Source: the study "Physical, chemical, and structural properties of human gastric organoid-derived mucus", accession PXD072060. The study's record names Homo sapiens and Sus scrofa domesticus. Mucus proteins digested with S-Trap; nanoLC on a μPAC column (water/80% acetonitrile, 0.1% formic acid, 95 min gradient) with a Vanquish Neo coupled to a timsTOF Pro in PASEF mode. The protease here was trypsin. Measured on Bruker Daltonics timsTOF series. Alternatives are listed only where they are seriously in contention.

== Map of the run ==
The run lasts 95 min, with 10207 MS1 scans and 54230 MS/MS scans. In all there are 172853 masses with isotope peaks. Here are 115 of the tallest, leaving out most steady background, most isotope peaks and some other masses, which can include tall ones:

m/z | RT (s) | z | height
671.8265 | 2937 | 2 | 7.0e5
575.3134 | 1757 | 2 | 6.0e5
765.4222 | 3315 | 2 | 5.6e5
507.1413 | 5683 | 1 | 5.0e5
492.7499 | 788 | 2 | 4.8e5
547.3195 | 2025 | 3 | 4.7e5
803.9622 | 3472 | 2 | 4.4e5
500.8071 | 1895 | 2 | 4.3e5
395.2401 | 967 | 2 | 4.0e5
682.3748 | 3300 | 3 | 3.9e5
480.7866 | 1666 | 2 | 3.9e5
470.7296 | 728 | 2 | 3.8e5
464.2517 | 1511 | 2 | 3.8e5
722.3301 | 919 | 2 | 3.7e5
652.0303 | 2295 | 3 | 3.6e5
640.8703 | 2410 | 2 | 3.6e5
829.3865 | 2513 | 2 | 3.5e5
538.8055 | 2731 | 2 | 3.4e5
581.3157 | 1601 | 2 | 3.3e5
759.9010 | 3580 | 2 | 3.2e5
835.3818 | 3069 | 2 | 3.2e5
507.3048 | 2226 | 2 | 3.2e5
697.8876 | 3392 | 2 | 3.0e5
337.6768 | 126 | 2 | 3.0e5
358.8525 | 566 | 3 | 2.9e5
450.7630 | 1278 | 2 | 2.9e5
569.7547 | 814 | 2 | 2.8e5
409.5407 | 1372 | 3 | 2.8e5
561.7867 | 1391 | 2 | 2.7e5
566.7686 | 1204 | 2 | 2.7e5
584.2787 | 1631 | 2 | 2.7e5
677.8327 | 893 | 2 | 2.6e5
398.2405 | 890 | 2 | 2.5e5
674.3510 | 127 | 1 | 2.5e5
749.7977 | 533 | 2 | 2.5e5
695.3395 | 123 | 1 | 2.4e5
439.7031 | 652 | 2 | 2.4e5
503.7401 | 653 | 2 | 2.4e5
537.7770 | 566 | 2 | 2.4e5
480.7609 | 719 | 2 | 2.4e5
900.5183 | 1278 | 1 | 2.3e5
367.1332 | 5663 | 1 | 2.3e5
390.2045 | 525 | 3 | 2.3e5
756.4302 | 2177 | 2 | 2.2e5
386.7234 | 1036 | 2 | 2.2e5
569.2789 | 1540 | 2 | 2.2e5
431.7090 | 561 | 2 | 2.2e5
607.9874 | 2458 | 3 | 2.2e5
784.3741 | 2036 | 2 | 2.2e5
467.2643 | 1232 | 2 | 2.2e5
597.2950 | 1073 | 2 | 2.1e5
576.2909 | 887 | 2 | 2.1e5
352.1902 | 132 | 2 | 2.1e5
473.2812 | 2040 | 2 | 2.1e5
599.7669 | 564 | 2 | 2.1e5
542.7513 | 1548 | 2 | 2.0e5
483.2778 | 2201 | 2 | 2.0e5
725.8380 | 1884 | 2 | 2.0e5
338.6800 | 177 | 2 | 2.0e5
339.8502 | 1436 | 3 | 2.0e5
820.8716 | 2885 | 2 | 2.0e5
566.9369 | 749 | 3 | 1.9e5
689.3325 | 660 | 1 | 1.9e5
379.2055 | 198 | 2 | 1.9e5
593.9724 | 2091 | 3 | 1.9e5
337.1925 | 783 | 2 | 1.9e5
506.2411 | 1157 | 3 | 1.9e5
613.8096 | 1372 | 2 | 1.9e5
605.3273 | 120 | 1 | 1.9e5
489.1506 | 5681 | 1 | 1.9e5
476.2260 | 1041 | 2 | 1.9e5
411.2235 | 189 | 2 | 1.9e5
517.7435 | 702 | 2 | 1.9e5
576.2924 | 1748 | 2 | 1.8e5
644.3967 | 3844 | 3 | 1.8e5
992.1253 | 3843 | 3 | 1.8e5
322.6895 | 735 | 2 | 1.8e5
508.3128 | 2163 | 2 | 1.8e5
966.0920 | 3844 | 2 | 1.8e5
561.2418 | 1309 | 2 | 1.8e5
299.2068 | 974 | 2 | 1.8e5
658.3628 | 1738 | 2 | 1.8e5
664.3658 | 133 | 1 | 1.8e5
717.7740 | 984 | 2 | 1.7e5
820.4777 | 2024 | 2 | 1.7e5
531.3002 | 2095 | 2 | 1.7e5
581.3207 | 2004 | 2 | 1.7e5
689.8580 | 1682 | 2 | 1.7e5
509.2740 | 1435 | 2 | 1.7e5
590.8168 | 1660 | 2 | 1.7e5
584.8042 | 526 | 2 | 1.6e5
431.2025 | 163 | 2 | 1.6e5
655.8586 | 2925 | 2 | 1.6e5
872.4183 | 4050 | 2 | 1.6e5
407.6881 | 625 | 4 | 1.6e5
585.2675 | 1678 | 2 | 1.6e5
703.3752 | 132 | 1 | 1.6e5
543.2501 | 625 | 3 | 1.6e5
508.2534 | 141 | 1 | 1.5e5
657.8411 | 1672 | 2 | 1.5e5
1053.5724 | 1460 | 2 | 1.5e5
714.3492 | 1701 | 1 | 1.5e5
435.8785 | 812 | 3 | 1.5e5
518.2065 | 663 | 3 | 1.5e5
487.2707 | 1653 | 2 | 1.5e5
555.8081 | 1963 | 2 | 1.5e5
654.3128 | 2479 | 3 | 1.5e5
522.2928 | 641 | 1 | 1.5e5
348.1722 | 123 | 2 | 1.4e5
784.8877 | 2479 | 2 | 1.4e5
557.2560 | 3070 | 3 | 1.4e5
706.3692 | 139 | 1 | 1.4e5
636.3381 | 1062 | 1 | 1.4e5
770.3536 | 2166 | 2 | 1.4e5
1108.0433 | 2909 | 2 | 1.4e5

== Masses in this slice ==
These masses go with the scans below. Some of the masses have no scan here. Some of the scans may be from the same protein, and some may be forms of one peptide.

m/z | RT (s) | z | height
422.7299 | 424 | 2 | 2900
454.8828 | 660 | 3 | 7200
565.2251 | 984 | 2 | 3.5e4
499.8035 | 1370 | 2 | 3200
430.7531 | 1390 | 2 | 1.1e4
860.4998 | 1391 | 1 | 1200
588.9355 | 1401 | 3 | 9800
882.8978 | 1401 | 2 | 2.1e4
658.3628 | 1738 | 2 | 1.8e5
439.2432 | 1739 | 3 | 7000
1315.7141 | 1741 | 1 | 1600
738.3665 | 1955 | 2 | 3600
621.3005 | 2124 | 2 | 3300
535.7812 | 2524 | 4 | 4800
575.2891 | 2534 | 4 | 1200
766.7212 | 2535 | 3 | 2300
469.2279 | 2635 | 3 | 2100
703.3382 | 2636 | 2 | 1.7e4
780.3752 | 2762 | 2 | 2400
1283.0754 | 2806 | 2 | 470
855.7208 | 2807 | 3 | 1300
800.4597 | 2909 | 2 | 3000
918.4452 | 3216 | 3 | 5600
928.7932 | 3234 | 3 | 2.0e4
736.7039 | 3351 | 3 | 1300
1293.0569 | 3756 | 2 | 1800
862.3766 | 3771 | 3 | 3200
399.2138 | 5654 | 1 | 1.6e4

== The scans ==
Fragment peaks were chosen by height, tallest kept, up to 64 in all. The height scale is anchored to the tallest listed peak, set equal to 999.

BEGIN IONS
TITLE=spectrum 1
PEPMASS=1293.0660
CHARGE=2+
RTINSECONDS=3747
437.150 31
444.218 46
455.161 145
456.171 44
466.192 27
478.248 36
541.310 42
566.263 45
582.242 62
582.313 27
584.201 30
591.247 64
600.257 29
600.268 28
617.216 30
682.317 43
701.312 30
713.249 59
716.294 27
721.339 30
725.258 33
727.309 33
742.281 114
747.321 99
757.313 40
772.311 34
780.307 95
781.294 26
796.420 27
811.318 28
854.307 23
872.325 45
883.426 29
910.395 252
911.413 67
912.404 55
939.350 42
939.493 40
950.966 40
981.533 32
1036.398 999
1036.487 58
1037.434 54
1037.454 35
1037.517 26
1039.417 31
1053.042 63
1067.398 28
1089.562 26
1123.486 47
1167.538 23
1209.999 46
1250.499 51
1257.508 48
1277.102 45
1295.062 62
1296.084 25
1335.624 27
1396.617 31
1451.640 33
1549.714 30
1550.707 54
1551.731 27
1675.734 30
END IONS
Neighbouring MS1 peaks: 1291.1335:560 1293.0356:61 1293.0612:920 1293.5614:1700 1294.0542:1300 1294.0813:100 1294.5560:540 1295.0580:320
Peak assignments:
437.150  y3-18
455.161  y3
582.242  b5-18
584.201  y4
600.257  b5
713.249  y5
747.321  b6
910.395  b7
939.350  y7
1036.398  y8
1250.499  y10
1335.624  b11
1549.714  b13
1550.707  b13 13C
1675.734  y14
Peptide call: GVPWC[Carbamidomethyl]FYPNTIDVPPEEEC[Carbamidomethyl]EF
Estimated confidence: highly likely

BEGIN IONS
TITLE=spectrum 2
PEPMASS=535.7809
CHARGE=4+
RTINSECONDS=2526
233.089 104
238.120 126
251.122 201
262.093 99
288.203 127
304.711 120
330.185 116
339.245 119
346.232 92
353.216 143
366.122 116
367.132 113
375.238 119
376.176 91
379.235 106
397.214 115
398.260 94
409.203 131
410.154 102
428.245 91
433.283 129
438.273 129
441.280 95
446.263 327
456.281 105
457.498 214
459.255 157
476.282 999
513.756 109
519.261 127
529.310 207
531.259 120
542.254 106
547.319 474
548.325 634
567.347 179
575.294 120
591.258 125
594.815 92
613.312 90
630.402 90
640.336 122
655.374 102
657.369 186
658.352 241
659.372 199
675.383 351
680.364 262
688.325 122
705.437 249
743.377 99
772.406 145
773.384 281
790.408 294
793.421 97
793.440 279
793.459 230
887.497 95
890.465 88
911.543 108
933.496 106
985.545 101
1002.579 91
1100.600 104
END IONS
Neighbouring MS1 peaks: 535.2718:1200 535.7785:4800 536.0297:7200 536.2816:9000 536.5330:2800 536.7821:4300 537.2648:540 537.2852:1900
Peak assignments:
288.203  y2
375.238  y3
459.255  y4-17
476.282  y4
529.310  y5-18
547.319  y5
657.369  y6-18
658.352  y6-17
675.383  y6
772.406  y7-18
773.384  y7-17
790.408  y7
1100.600  b10
Peptide call: YDPSLKPLSVSYDQATSLR
Estimated confidence: highly likely

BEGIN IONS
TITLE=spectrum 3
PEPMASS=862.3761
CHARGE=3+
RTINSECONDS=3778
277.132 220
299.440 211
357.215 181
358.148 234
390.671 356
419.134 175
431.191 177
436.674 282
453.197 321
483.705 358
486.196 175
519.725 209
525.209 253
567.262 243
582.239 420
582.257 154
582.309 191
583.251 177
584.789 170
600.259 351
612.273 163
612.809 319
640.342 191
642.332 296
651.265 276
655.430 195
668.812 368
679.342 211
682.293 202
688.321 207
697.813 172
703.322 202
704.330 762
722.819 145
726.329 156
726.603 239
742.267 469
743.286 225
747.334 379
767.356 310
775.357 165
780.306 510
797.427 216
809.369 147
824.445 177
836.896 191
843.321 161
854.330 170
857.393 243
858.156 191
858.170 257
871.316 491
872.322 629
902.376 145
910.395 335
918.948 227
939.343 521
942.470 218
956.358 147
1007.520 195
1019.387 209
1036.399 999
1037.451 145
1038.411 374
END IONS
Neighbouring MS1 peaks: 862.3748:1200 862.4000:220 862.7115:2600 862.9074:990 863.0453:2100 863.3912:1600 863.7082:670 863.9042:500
Same neutral mass as scan 1, in a different charge state. The peaks in common include that scan's b5, b6, b7, y7 and y8.
Peak assignments:
582.257  b5-18
600.259  b5
747.334  b6
910.395  b7
939.343  y7
1036.399  y8
Peptide call: GVPWC[Carbamidomethyl]FYPNTIDVPPEEEC[Carbamidomethyl]EF
Estimated confidence: highly likely

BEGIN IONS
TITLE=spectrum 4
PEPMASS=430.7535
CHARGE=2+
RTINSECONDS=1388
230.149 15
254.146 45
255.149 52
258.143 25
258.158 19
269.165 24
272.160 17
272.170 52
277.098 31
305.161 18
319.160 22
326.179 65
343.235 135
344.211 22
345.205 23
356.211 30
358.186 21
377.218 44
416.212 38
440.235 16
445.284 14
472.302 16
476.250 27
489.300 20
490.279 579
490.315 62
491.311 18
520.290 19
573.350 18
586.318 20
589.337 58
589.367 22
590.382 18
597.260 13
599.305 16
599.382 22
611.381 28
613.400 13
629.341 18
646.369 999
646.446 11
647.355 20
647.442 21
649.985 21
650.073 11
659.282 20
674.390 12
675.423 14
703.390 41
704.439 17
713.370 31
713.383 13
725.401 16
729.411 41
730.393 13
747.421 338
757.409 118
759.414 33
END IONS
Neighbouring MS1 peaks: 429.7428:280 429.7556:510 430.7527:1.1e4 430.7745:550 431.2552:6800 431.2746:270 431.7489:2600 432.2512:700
Peak assignments:
254.146  b3-18
255.149  y2-17
272.160  b3
272.170  y2
326.179  y3-17
490.279  y4
589.337  b6
629.341  y6-17
646.369  y6
729.411  y7-18
730.393  y7-17
747.421  y7
Peptide call: LTGVFAPR
Estimated confidence: highly likely
Close rivals: LTKM[Oxidation]ALAP [less likely]

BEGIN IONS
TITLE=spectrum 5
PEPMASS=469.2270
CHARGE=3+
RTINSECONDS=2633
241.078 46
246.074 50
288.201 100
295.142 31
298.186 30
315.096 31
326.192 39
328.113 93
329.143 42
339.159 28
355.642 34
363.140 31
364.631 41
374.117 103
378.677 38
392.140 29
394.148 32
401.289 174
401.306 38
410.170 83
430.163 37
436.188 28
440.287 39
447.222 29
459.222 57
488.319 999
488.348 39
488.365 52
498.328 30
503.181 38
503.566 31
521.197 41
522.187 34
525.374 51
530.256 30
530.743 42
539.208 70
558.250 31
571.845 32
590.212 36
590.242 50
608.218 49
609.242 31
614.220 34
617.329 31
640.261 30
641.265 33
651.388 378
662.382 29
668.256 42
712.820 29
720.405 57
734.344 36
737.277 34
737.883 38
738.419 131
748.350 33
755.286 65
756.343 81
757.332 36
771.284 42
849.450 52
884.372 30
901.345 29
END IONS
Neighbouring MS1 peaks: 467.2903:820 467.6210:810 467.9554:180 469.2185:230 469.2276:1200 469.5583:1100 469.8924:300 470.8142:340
Peak assignments:
288.201  y2
295.142  b2
326.192  y5(2+)
374.117  int. DEE
401.289  y3
410.170  b3
488.319  y4
521.197  b4-18
539.208  b4
640.261  a5
651.388  y5
668.256  b5
720.405  y6-18
737.277  b6-18
738.419  y6
755.286  b6
849.450  y7-18
Peptide call: FFDEESYSLLR
Estimated confidence: almost certain

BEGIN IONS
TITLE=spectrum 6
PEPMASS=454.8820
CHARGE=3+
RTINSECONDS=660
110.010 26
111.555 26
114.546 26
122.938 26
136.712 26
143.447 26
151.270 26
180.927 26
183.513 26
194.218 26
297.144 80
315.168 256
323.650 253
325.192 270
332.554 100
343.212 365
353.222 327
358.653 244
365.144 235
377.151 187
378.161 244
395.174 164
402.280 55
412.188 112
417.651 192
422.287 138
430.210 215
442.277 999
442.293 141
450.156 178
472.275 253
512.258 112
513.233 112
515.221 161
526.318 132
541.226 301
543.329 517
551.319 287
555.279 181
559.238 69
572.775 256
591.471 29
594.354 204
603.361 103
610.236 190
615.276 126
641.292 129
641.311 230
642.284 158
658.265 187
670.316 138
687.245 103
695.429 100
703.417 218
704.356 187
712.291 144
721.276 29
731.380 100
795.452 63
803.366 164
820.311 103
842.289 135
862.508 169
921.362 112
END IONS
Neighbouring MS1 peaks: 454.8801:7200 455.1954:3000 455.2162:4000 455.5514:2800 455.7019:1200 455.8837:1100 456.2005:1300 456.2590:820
Peak assignments:
343.212  y3
412.188  b4-18
442.277  y4
541.226  b5-18
543.329  y5
559.238  b5
572.775  y10-18(2+)
642.284  b6-18
820.311  b7
921.362  b8
Peptide call: EAQTETC[Carbamidomethyl]TVAPR
Estimated confidence: about even

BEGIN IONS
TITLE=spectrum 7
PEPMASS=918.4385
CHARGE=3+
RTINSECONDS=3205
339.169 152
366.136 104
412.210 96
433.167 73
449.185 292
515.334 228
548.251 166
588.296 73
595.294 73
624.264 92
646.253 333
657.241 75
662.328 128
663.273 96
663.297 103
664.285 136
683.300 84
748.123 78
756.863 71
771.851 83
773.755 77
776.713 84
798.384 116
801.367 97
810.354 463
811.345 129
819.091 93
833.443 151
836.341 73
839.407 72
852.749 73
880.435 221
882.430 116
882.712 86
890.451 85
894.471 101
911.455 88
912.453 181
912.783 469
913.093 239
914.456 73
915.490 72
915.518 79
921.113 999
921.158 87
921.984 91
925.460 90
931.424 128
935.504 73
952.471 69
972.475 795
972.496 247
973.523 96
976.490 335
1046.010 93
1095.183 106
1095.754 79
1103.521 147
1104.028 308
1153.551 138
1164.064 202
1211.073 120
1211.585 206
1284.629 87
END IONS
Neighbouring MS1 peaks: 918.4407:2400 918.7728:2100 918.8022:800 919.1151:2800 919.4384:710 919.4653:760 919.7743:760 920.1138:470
Peak assignments:
339.169  int. PSPG
449.185  b3
515.334  y4
548.251  b4
810.354  b6
880.435  y16(2+)
972.475  y18(2+)
1046.010  y19(2+)
1103.521  y20(2+)
1104.028  y20(2+) 13C
Peptide call: WFDVDFPSPGPHGGDFETYSNILR
Estimated confidence: highly likely

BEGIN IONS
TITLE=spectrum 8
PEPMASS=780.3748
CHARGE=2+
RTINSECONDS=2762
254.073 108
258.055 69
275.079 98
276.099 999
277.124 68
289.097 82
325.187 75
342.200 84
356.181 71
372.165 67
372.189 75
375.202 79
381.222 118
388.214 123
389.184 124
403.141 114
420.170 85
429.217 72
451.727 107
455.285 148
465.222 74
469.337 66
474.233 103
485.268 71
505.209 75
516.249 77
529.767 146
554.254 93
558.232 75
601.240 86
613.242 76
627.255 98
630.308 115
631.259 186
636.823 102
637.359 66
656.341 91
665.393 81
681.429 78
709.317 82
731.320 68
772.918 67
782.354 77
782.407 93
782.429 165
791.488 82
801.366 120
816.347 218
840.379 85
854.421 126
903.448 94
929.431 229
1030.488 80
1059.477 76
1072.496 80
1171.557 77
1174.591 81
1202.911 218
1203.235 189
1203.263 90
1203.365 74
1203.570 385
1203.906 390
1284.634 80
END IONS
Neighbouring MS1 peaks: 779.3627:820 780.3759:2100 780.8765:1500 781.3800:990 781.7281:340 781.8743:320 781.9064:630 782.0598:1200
Peak assignments:
275.079  int. C[Carbamidomethyl]GG
276.099  y2
389.184  y3
403.141  int. QC[Carbamidomethyl]GG
631.259  b5
816.347  b7
929.431  b8
1171.557  b10
1284.634  b11
Peptide call: VWQC[Carbamidomethyl]GGQLEIIPC[Carbamidomethyl]
Estimated confidence: more likely than not

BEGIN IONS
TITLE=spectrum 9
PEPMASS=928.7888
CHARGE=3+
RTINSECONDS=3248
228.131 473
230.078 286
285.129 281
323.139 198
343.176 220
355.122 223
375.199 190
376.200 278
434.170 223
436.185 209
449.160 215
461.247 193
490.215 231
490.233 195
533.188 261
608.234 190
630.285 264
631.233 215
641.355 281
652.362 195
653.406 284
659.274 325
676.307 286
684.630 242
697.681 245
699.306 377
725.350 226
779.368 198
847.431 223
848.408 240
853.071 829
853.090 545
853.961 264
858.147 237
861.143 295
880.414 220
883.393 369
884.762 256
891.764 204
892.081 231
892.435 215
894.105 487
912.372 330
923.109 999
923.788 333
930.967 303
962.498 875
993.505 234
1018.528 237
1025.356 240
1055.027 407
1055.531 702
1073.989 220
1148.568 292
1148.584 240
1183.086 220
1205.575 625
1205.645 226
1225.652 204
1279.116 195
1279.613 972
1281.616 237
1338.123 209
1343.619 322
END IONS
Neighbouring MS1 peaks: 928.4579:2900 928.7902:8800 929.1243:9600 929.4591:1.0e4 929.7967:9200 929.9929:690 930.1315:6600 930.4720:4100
Peak assignments:
228.131  b2
375.199  b3
653.406  y6
923.109  precursor-17(3+)
962.498  y16(2+)
1055.531  y18(2+)
1148.568  y20(2+)
1205.575  y21(2+)
1225.652  y10
1279.116  y22(2+)
Peptide call: LNFNGEGEPEELMVDN[Deamidated]WRPAQPLK
Estimated confidence: about even

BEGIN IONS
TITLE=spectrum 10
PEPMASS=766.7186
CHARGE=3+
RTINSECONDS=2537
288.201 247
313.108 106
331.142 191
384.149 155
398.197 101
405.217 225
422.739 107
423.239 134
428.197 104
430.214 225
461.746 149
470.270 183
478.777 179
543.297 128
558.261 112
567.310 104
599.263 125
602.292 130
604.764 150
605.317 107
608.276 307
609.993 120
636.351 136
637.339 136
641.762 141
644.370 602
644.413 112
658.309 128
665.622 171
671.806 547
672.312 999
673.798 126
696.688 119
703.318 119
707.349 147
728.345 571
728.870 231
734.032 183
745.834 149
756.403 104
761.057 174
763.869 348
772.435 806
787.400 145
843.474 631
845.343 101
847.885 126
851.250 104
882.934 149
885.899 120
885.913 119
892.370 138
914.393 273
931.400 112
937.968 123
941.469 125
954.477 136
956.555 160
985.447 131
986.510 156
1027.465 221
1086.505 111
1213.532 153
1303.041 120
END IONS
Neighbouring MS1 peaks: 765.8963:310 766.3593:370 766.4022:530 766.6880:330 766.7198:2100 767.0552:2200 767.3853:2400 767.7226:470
Peak assignments:
288.201  y2
470.270  y8-17(2+)
478.777  y8(2+)
543.297  y9(2+)
558.261  int. EWEL
636.351  y10(2+)
637.339  b6-17
644.370  y5
671.806  b11(2+)
728.345  b12(2+)
763.869  b13(2+)
772.435  y6
843.474  y7
956.555  y8
1027.465  b9
1213.532  b10
Peptide call: NSQVPKDEEWELAQDQLIR
Estimated confidence: highly likely

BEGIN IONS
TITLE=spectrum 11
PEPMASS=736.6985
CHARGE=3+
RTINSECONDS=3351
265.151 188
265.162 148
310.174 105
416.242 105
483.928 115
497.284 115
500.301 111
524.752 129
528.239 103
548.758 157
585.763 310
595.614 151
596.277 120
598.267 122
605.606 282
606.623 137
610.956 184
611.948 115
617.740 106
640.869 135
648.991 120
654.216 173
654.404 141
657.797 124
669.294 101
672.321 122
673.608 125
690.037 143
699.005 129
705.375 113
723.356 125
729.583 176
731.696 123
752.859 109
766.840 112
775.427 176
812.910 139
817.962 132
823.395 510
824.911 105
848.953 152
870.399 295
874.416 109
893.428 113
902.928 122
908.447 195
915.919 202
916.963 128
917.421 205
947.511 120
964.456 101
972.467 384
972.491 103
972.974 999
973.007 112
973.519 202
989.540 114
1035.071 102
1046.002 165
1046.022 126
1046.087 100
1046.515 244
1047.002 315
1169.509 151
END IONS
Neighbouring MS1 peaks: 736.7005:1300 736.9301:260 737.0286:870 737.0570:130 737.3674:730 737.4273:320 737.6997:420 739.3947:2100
Peak assignments:
265.151  y2
870.399  b8
915.919  b16(2+)
972.467  b17(2+)
1046.002  b18(2+)
1169.509  b11
Peptide call: KPAMAPC[Carbamidomethyl]NPSDPHQLWLFV
Estimated confidence: highly likely

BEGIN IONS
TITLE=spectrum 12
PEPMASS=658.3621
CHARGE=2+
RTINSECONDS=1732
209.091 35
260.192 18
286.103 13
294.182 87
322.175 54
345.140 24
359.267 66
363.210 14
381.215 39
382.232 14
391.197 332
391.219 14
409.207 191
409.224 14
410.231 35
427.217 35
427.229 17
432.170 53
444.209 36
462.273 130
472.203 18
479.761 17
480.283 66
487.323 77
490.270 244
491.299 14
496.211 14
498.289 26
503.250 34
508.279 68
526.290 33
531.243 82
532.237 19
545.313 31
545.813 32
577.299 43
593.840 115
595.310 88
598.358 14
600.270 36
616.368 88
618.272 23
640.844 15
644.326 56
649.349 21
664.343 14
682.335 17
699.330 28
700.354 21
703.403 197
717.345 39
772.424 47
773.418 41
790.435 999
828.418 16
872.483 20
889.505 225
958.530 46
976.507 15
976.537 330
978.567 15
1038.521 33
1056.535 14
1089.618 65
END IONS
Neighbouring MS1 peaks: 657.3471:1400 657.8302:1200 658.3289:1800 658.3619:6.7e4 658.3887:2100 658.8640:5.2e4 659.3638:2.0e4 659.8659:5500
Peak assignments:
209.091  b2-18
322.175  b3-18
345.140  int. SEQ
359.267  y3
409.207  b4-18
427.217  b4
444.209  int. SEQV
479.761  y9-18(2+)
487.323  y4
508.279  b5-18
526.290  b5
545.313  y10(2+)
545.813  y10(2+) 13C
593.840  y11(2+)
595.310  b6-18
598.358  y5-18
616.368  y5
649.349  precursor-18(2+)
682.335  b7-18
700.354  b7
703.403  y6
772.424  y7-18
790.435  y7
872.483  y8-17
889.505  y8
958.530  y9-18
976.537  y9
1038.521  b10-18
1056.535  b10
1089.618  y10
Peptide call: EPISVSSEQVLK
Estimated confidence: almost certain

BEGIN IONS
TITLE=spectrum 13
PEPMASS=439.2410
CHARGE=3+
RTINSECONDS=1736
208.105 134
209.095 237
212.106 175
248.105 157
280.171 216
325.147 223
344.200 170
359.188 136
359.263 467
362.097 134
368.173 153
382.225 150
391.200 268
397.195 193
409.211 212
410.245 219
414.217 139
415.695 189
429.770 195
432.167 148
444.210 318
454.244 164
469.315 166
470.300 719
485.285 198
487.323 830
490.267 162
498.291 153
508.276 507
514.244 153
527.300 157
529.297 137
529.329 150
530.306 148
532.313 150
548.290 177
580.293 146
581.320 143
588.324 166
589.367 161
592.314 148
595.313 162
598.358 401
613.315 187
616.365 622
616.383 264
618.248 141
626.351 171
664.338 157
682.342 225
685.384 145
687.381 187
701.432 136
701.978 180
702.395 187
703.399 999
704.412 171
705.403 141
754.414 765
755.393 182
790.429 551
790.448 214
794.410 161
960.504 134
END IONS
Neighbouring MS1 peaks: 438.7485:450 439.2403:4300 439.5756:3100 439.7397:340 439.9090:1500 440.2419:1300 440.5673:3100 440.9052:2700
The same neutral mass as scan 12, in a different charge state and at about the same time. Shared peaks include that scan's y3, y4, y5, y6 and y7.
Peak assignments:
209.095  b2-18
359.263  y3
409.211  b4-18
444.210  int. SEQV
469.315  y4-18
470.300  y4-17
487.323  y4
508.276  b5-18
595.313  b6-18
598.358  y5-18
613.315  b6
616.365  y5
682.342  b7-18
685.384  y6-18
703.399  y6
790.429  y7
Peptide call: EPISVSSEQVLK
Estimated confidence: highly likely

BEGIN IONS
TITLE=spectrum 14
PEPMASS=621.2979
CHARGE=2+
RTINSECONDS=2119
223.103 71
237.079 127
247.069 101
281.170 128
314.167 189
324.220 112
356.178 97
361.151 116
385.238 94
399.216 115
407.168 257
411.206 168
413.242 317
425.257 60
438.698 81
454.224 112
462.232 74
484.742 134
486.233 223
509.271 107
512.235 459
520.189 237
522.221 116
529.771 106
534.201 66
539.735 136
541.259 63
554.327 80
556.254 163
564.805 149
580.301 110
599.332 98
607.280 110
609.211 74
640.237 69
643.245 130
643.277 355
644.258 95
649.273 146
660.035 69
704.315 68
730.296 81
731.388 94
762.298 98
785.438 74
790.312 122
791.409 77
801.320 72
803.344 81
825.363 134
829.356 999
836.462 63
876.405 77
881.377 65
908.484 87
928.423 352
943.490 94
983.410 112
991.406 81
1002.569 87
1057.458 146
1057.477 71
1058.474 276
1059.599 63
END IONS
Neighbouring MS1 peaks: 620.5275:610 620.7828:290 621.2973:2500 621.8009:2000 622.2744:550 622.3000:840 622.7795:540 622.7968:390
Peak assignments:
413.242  b4
486.233  int. AEVW
512.235  y4
520.189  int. WMDS
643.277  y5
829.356  y6
928.423  y7
1057.458  y8
Peptide call: LAEVWMDSYK
Estimated confidence: almost certain

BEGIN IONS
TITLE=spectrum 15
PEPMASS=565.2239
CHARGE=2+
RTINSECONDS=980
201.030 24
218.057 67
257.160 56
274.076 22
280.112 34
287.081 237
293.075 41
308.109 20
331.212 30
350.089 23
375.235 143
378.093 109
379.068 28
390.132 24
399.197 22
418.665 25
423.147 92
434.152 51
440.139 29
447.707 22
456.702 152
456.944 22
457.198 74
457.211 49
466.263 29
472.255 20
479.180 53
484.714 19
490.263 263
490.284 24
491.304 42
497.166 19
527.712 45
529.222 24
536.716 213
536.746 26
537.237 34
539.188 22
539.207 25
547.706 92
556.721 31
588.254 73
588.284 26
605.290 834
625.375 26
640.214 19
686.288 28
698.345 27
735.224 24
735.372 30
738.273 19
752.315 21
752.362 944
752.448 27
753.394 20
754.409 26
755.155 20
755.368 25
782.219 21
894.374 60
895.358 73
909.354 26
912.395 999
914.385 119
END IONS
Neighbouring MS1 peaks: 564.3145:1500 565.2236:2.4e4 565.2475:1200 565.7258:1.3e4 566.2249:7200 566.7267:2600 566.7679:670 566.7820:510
Peak assignments:
218.057  b2
257.160  y2-17
280.112  int. C[Carbamidomethyl]F-28
308.109  int. C[Carbamidomethyl]F
350.089  a3
375.235  y3
378.093  b3
456.702  y7(2+)
472.255  y4-18
479.180  int. FDDT
490.263  y4
527.712  y8-18(2+)
536.716  y8(2+)
556.721  precursor-17(2+)
588.254  y5-17
605.290  y5
752.362  y6
894.374  y7-18
895.358  y7-17
912.395  y7
Peptide call: GC[Carbamidomethyl]C[Carbamidomethyl]FDDTVR
Estimated confidence: almost certain

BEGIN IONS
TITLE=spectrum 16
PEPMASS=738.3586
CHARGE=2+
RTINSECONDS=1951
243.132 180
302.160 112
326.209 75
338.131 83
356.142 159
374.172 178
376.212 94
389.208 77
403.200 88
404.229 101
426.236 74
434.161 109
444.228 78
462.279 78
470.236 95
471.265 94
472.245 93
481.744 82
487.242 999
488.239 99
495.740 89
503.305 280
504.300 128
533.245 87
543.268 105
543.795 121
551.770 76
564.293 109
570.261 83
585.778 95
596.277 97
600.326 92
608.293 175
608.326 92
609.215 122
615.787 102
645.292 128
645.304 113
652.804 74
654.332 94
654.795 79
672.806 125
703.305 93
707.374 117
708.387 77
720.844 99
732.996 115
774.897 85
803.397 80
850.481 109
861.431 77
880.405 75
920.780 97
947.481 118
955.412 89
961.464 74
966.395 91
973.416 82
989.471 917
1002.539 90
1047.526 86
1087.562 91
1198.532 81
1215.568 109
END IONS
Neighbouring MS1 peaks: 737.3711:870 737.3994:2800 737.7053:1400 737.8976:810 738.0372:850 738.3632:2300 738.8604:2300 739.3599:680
Peak assignments:
243.132  y2-18
487.242  y4
503.305  b4
600.326  b5-17
608.293  b11(2+)
672.806  b12(2+)
803.397  b7
955.412  y9-18
973.416  y9
989.471  b9
1198.532  b11-17
1215.568  b11
Peptide call: KLNFNGEGEPEEL
Estimated confidence: more likely than not

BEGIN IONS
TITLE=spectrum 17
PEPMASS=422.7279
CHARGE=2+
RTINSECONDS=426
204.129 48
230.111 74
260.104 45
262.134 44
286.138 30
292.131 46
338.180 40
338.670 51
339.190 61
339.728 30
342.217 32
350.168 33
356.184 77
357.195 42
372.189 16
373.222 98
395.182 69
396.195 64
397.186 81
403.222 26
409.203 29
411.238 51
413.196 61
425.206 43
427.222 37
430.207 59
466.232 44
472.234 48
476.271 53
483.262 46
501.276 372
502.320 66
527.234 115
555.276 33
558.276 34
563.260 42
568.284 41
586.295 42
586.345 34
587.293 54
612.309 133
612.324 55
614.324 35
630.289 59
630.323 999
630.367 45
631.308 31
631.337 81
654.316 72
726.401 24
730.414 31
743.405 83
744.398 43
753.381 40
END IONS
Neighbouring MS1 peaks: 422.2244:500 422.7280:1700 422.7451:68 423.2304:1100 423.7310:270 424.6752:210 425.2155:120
Peak assignments:
230.111  int. QT
373.222  y3
472.234  b4
483.262  y4-18
501.276  y4
555.276  b5-18
612.309  y5-18
630.323  y5
743.405  y6
Peptide call: TLEQTPR
Estimated confidence: highly likely

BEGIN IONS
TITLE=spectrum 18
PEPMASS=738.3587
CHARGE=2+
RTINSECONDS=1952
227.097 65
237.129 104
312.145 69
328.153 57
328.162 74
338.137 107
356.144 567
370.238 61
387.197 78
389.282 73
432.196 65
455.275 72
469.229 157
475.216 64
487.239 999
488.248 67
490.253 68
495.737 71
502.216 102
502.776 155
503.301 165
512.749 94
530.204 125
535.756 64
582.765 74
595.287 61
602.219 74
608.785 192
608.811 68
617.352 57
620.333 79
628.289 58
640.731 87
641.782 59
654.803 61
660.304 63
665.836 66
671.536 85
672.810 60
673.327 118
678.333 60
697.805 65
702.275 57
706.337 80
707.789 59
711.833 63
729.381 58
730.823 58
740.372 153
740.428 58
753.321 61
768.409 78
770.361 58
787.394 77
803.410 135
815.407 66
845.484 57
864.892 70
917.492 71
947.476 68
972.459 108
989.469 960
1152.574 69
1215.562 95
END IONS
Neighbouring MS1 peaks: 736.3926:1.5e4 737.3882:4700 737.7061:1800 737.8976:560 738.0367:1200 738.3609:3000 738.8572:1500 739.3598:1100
Peak assignments:
338.137  int. EPE-18
356.144  int. EPE
469.229  y4-18
487.239  y4
503.301  b4
617.352  b5
672.810  b12(2+)
803.410  b7
972.459  b9-17
989.469  b9
1215.562  b11
Peptide call: KLNFNGEGEPEEL
Estimated confidence: almost certain

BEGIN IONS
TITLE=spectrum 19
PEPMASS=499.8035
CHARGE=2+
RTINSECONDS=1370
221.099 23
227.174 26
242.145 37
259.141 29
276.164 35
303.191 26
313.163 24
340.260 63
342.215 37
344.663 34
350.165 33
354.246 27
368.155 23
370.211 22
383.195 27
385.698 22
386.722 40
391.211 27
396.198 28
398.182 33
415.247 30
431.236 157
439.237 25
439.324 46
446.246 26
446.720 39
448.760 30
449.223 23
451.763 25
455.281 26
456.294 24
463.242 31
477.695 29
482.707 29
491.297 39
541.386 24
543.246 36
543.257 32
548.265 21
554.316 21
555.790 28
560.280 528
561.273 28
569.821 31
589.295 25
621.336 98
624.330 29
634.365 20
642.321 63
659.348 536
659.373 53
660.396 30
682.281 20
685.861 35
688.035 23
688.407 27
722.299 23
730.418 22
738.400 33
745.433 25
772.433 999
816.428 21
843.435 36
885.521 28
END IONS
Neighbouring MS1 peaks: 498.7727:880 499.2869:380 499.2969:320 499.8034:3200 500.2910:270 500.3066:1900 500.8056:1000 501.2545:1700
Peak assignments:
227.174  b2
340.260  b3
386.722  y6(2+)
439.324  b4
446.246  y3
491.297  precursor-17(2+)
543.257  y4-17
560.280  y4
642.321  y5-17
659.348  y5
772.433  y6
885.521  y7
Peptide call: IIIVNRDR
Estimated confidence: more likely than not

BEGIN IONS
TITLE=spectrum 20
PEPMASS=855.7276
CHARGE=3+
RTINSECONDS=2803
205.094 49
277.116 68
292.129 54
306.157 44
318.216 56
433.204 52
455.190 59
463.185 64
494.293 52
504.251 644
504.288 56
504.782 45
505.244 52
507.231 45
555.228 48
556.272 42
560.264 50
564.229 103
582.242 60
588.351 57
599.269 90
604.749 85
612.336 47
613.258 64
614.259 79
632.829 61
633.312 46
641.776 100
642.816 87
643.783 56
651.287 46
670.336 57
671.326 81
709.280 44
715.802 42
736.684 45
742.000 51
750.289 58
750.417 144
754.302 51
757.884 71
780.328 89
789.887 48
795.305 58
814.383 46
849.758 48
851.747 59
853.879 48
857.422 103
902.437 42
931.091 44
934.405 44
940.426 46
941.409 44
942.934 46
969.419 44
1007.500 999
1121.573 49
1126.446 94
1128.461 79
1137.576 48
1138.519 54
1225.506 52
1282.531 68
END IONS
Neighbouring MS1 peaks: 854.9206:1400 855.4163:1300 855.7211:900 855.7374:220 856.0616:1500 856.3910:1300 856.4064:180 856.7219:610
Peak assignments:
277.116  int. FE
292.129  b2
433.204  int. EVGF
455.190  b3
504.251  y8(2+)
560.264  y9-17(2+)
633.312  y10-18(2+)
750.417  y6
1007.500  y8
1126.446  b10
1225.506  b11
1282.531  b12
Peptide call: YQYGGNQEGEVGFEPC[Carbamidomethyl]YAEVLR
Estimated confidence: highly likely

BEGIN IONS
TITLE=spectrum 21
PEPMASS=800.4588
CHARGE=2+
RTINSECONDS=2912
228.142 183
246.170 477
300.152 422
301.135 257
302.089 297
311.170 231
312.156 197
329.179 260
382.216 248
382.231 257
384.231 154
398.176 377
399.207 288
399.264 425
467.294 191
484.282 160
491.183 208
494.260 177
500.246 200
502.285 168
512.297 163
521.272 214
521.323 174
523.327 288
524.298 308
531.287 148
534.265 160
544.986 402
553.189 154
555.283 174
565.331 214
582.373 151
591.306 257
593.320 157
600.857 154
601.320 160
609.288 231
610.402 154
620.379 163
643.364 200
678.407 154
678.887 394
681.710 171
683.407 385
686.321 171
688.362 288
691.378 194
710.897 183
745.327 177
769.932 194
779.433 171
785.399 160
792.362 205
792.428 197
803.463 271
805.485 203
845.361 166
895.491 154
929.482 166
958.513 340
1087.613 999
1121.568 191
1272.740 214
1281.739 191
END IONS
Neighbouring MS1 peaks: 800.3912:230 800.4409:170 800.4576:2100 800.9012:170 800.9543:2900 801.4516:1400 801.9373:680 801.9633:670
Peak assignments:
311.170  b3-18
312.156  b3-17
329.179  b3
382.216  b4-18
591.306  y7
600.857  y13(2+)
683.407  b7
779.433  b8-18
803.463  y9
1087.613  y12
1281.739  b14
Peptide call: NLTALGLNLVASGGTAK
Estimated confidence: highly likely

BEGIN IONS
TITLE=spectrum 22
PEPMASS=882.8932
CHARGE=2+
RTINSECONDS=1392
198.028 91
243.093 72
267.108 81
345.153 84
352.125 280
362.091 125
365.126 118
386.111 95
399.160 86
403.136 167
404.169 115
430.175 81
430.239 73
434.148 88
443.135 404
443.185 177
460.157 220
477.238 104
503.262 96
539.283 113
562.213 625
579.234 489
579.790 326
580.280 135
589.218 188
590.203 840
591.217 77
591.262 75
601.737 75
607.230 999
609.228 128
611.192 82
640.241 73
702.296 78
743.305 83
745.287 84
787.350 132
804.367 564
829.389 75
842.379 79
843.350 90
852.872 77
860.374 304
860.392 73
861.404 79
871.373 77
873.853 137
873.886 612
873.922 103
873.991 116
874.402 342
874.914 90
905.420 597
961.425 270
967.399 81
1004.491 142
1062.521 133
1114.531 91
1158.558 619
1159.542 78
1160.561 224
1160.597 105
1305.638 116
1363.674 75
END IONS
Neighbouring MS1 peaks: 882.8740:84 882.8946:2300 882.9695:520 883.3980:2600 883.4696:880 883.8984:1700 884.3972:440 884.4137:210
Peak assignments:
365.126  int. C[Carbamidomethyl]GF
386.111  b3-17
403.136  b3
443.135  b4-17
460.157  b4
539.283  int. PGVTPS
579.234  a5
579.790  y11(2+)
589.218  b5-18
590.203  b5-17
607.230  b5
743.305  b7-18
787.350  y7-17
804.367  y7
843.350  b8-17
860.374  b8
873.886  precursor-18(2+)
905.420  y8
961.425  b9
1004.491  y9
1158.558  y11
1305.638  y12
Peptide call: QNC[Carbamidomethyl]GFPGVTPSQC[Carbamidomethyl]ANK
Estimated confidence: highly likely

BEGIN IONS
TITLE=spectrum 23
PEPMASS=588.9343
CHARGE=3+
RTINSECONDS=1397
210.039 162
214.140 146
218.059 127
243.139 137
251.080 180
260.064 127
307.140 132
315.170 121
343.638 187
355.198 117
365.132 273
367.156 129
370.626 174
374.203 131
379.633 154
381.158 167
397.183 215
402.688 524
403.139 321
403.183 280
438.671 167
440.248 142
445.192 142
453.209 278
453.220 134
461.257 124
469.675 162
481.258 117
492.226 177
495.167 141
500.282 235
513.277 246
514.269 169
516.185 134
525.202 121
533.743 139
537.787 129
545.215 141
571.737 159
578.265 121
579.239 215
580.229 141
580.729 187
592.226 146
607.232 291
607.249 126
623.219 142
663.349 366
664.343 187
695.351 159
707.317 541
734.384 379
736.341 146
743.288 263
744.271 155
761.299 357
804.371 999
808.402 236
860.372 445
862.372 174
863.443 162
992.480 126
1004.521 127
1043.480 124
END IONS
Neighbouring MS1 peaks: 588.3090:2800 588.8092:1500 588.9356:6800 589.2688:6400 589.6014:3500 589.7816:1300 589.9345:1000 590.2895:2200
The same neutral mass as scan 22, at another charge and at about the same time. Recurring here: that scan's b3, b5, b8 and y7.
Peak assignments:
315.170  y3-17
355.198  int. PGVT
402.688  y7(2+)
403.139  b3
453.209  y8(2+)
492.226  y4
579.239  a5
607.232  b5
707.317  y6
743.288  b7-18
744.271  b7-17
761.299  b7
804.371  y7
860.372  b8
Peptide call: QNC[Carbamidomethyl]GFPGVTPSQC[Carbamidomethyl]ANK
Estimated confidence: highly likely

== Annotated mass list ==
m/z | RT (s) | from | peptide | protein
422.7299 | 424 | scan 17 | TLEQTPR | ENTPD5
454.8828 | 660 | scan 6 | EAQTETC[Carbamidomethyl]TVAPR (only a guess) | TFF1, if the peptide is right
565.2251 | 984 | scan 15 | GC[Carbamidomethyl]C[Carbamidomethyl]FDDTVR | TFF1
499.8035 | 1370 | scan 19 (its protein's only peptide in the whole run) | IIIVNRDR (uncertain) | ILVBL, if the peptide is right (rests on one peptide)
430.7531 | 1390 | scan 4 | LTGVFAPR | -
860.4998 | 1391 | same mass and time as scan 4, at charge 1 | LTGVFAPR | -
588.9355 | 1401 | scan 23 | QNC[Carbamidomethyl]GFPGVTPSQC[Carbamidomethyl]ANK | TFF1
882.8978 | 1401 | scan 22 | QNC[Carbamidomethyl]GFPGVTPSQC[Carbamidomethyl]ANK | TFF1
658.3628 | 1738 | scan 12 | EPISVSSEQVLK | CA2
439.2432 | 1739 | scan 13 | EPISVSSEQVLK | CA2
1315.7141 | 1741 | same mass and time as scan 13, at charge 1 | EPISVSSEQVLK | CA2
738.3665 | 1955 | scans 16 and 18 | KLNFNGEGEPEEL | CA2
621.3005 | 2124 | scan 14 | LAEVWMDSYK | GALNT6
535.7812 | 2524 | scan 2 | YDPSLKPLSVSYDQATSLR | CA2
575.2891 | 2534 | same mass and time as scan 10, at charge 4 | NSQVPKDEEWELAQDQLIR | GALNT6
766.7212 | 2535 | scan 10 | NSQVPKDEEWELAQDQLIR | GALNT6
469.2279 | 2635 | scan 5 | FFDEESYSLLR | SSR4
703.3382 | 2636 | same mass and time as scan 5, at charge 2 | FFDEESYSLLR | SSR4
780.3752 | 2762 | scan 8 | VWQC[Carbamidomethyl]GGQLEIIPC[Carbamidomethyl] (uncertain) | GALNT6, if the peptide is right
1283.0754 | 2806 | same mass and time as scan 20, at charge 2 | YQYGGNQEGEVGFEPC[Carbamidomethyl]YAEVLR | ENTPD5
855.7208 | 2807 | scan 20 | YQYGGNQEGEVGFEPC[Carbamidomethyl]YAEVLR | ENTPD5
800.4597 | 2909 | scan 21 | NLTALGLNLVASGGTAK | ATIC
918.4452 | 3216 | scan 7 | WFDVDFPSPGPHGGDFETYSNILR | Mucin-5AC (A0A8D0TEI6)
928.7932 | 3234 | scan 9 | LNFNGEGEPEELMVDN[Deamidated]WRPAQPLK (only a guess) | CA2, if the peptide is right
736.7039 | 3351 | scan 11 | KPAMAPC[Carbamidomethyl]NPSDPHQLWLFV | GALNT6
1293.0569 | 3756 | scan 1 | GVPWC[Carbamidomethyl]FYPNTIDVPPEEEC[Carbamidomethyl]EF | TFF1
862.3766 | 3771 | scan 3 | GVPWC[Carbamidomethyl]FYPNTIDVPPEEEC[Carbamidomethyl]EF | TFF1
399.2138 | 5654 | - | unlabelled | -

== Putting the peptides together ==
- Scans 1, 3, 15, 22 and 23: 3 peptides of Trefoil factor 1 (TFF1, P04155). These scans cover residues 39-84 of its 84 residues. Scan 6 may belong here too.
- Scans 2, 12, 13 and 18: 3 peptides of Carbonic anhydrase 2 (CA2, P00918). These scans cover residues 40-58, 213-224 and 227-239 of its 260 residues. Scans 9 and 16 may belong here too.
- Scans 10, 11 and 14: 3 peptides of Polypeptide N-acetylgalactosaminyltransferase 6 (GALNT6, Q8NCL4). These scans cover residues 431-440, 572-590 and 604-622 of its 622 residues. Scan 8 may belong here too.
- Scans 17 and 20: 2 peptides of Nucleoside diphosphate phosphatase ENTPD5 (ENTPD5, O75356). These scans cover residues 216-222 and 288-309 of its 428 residues.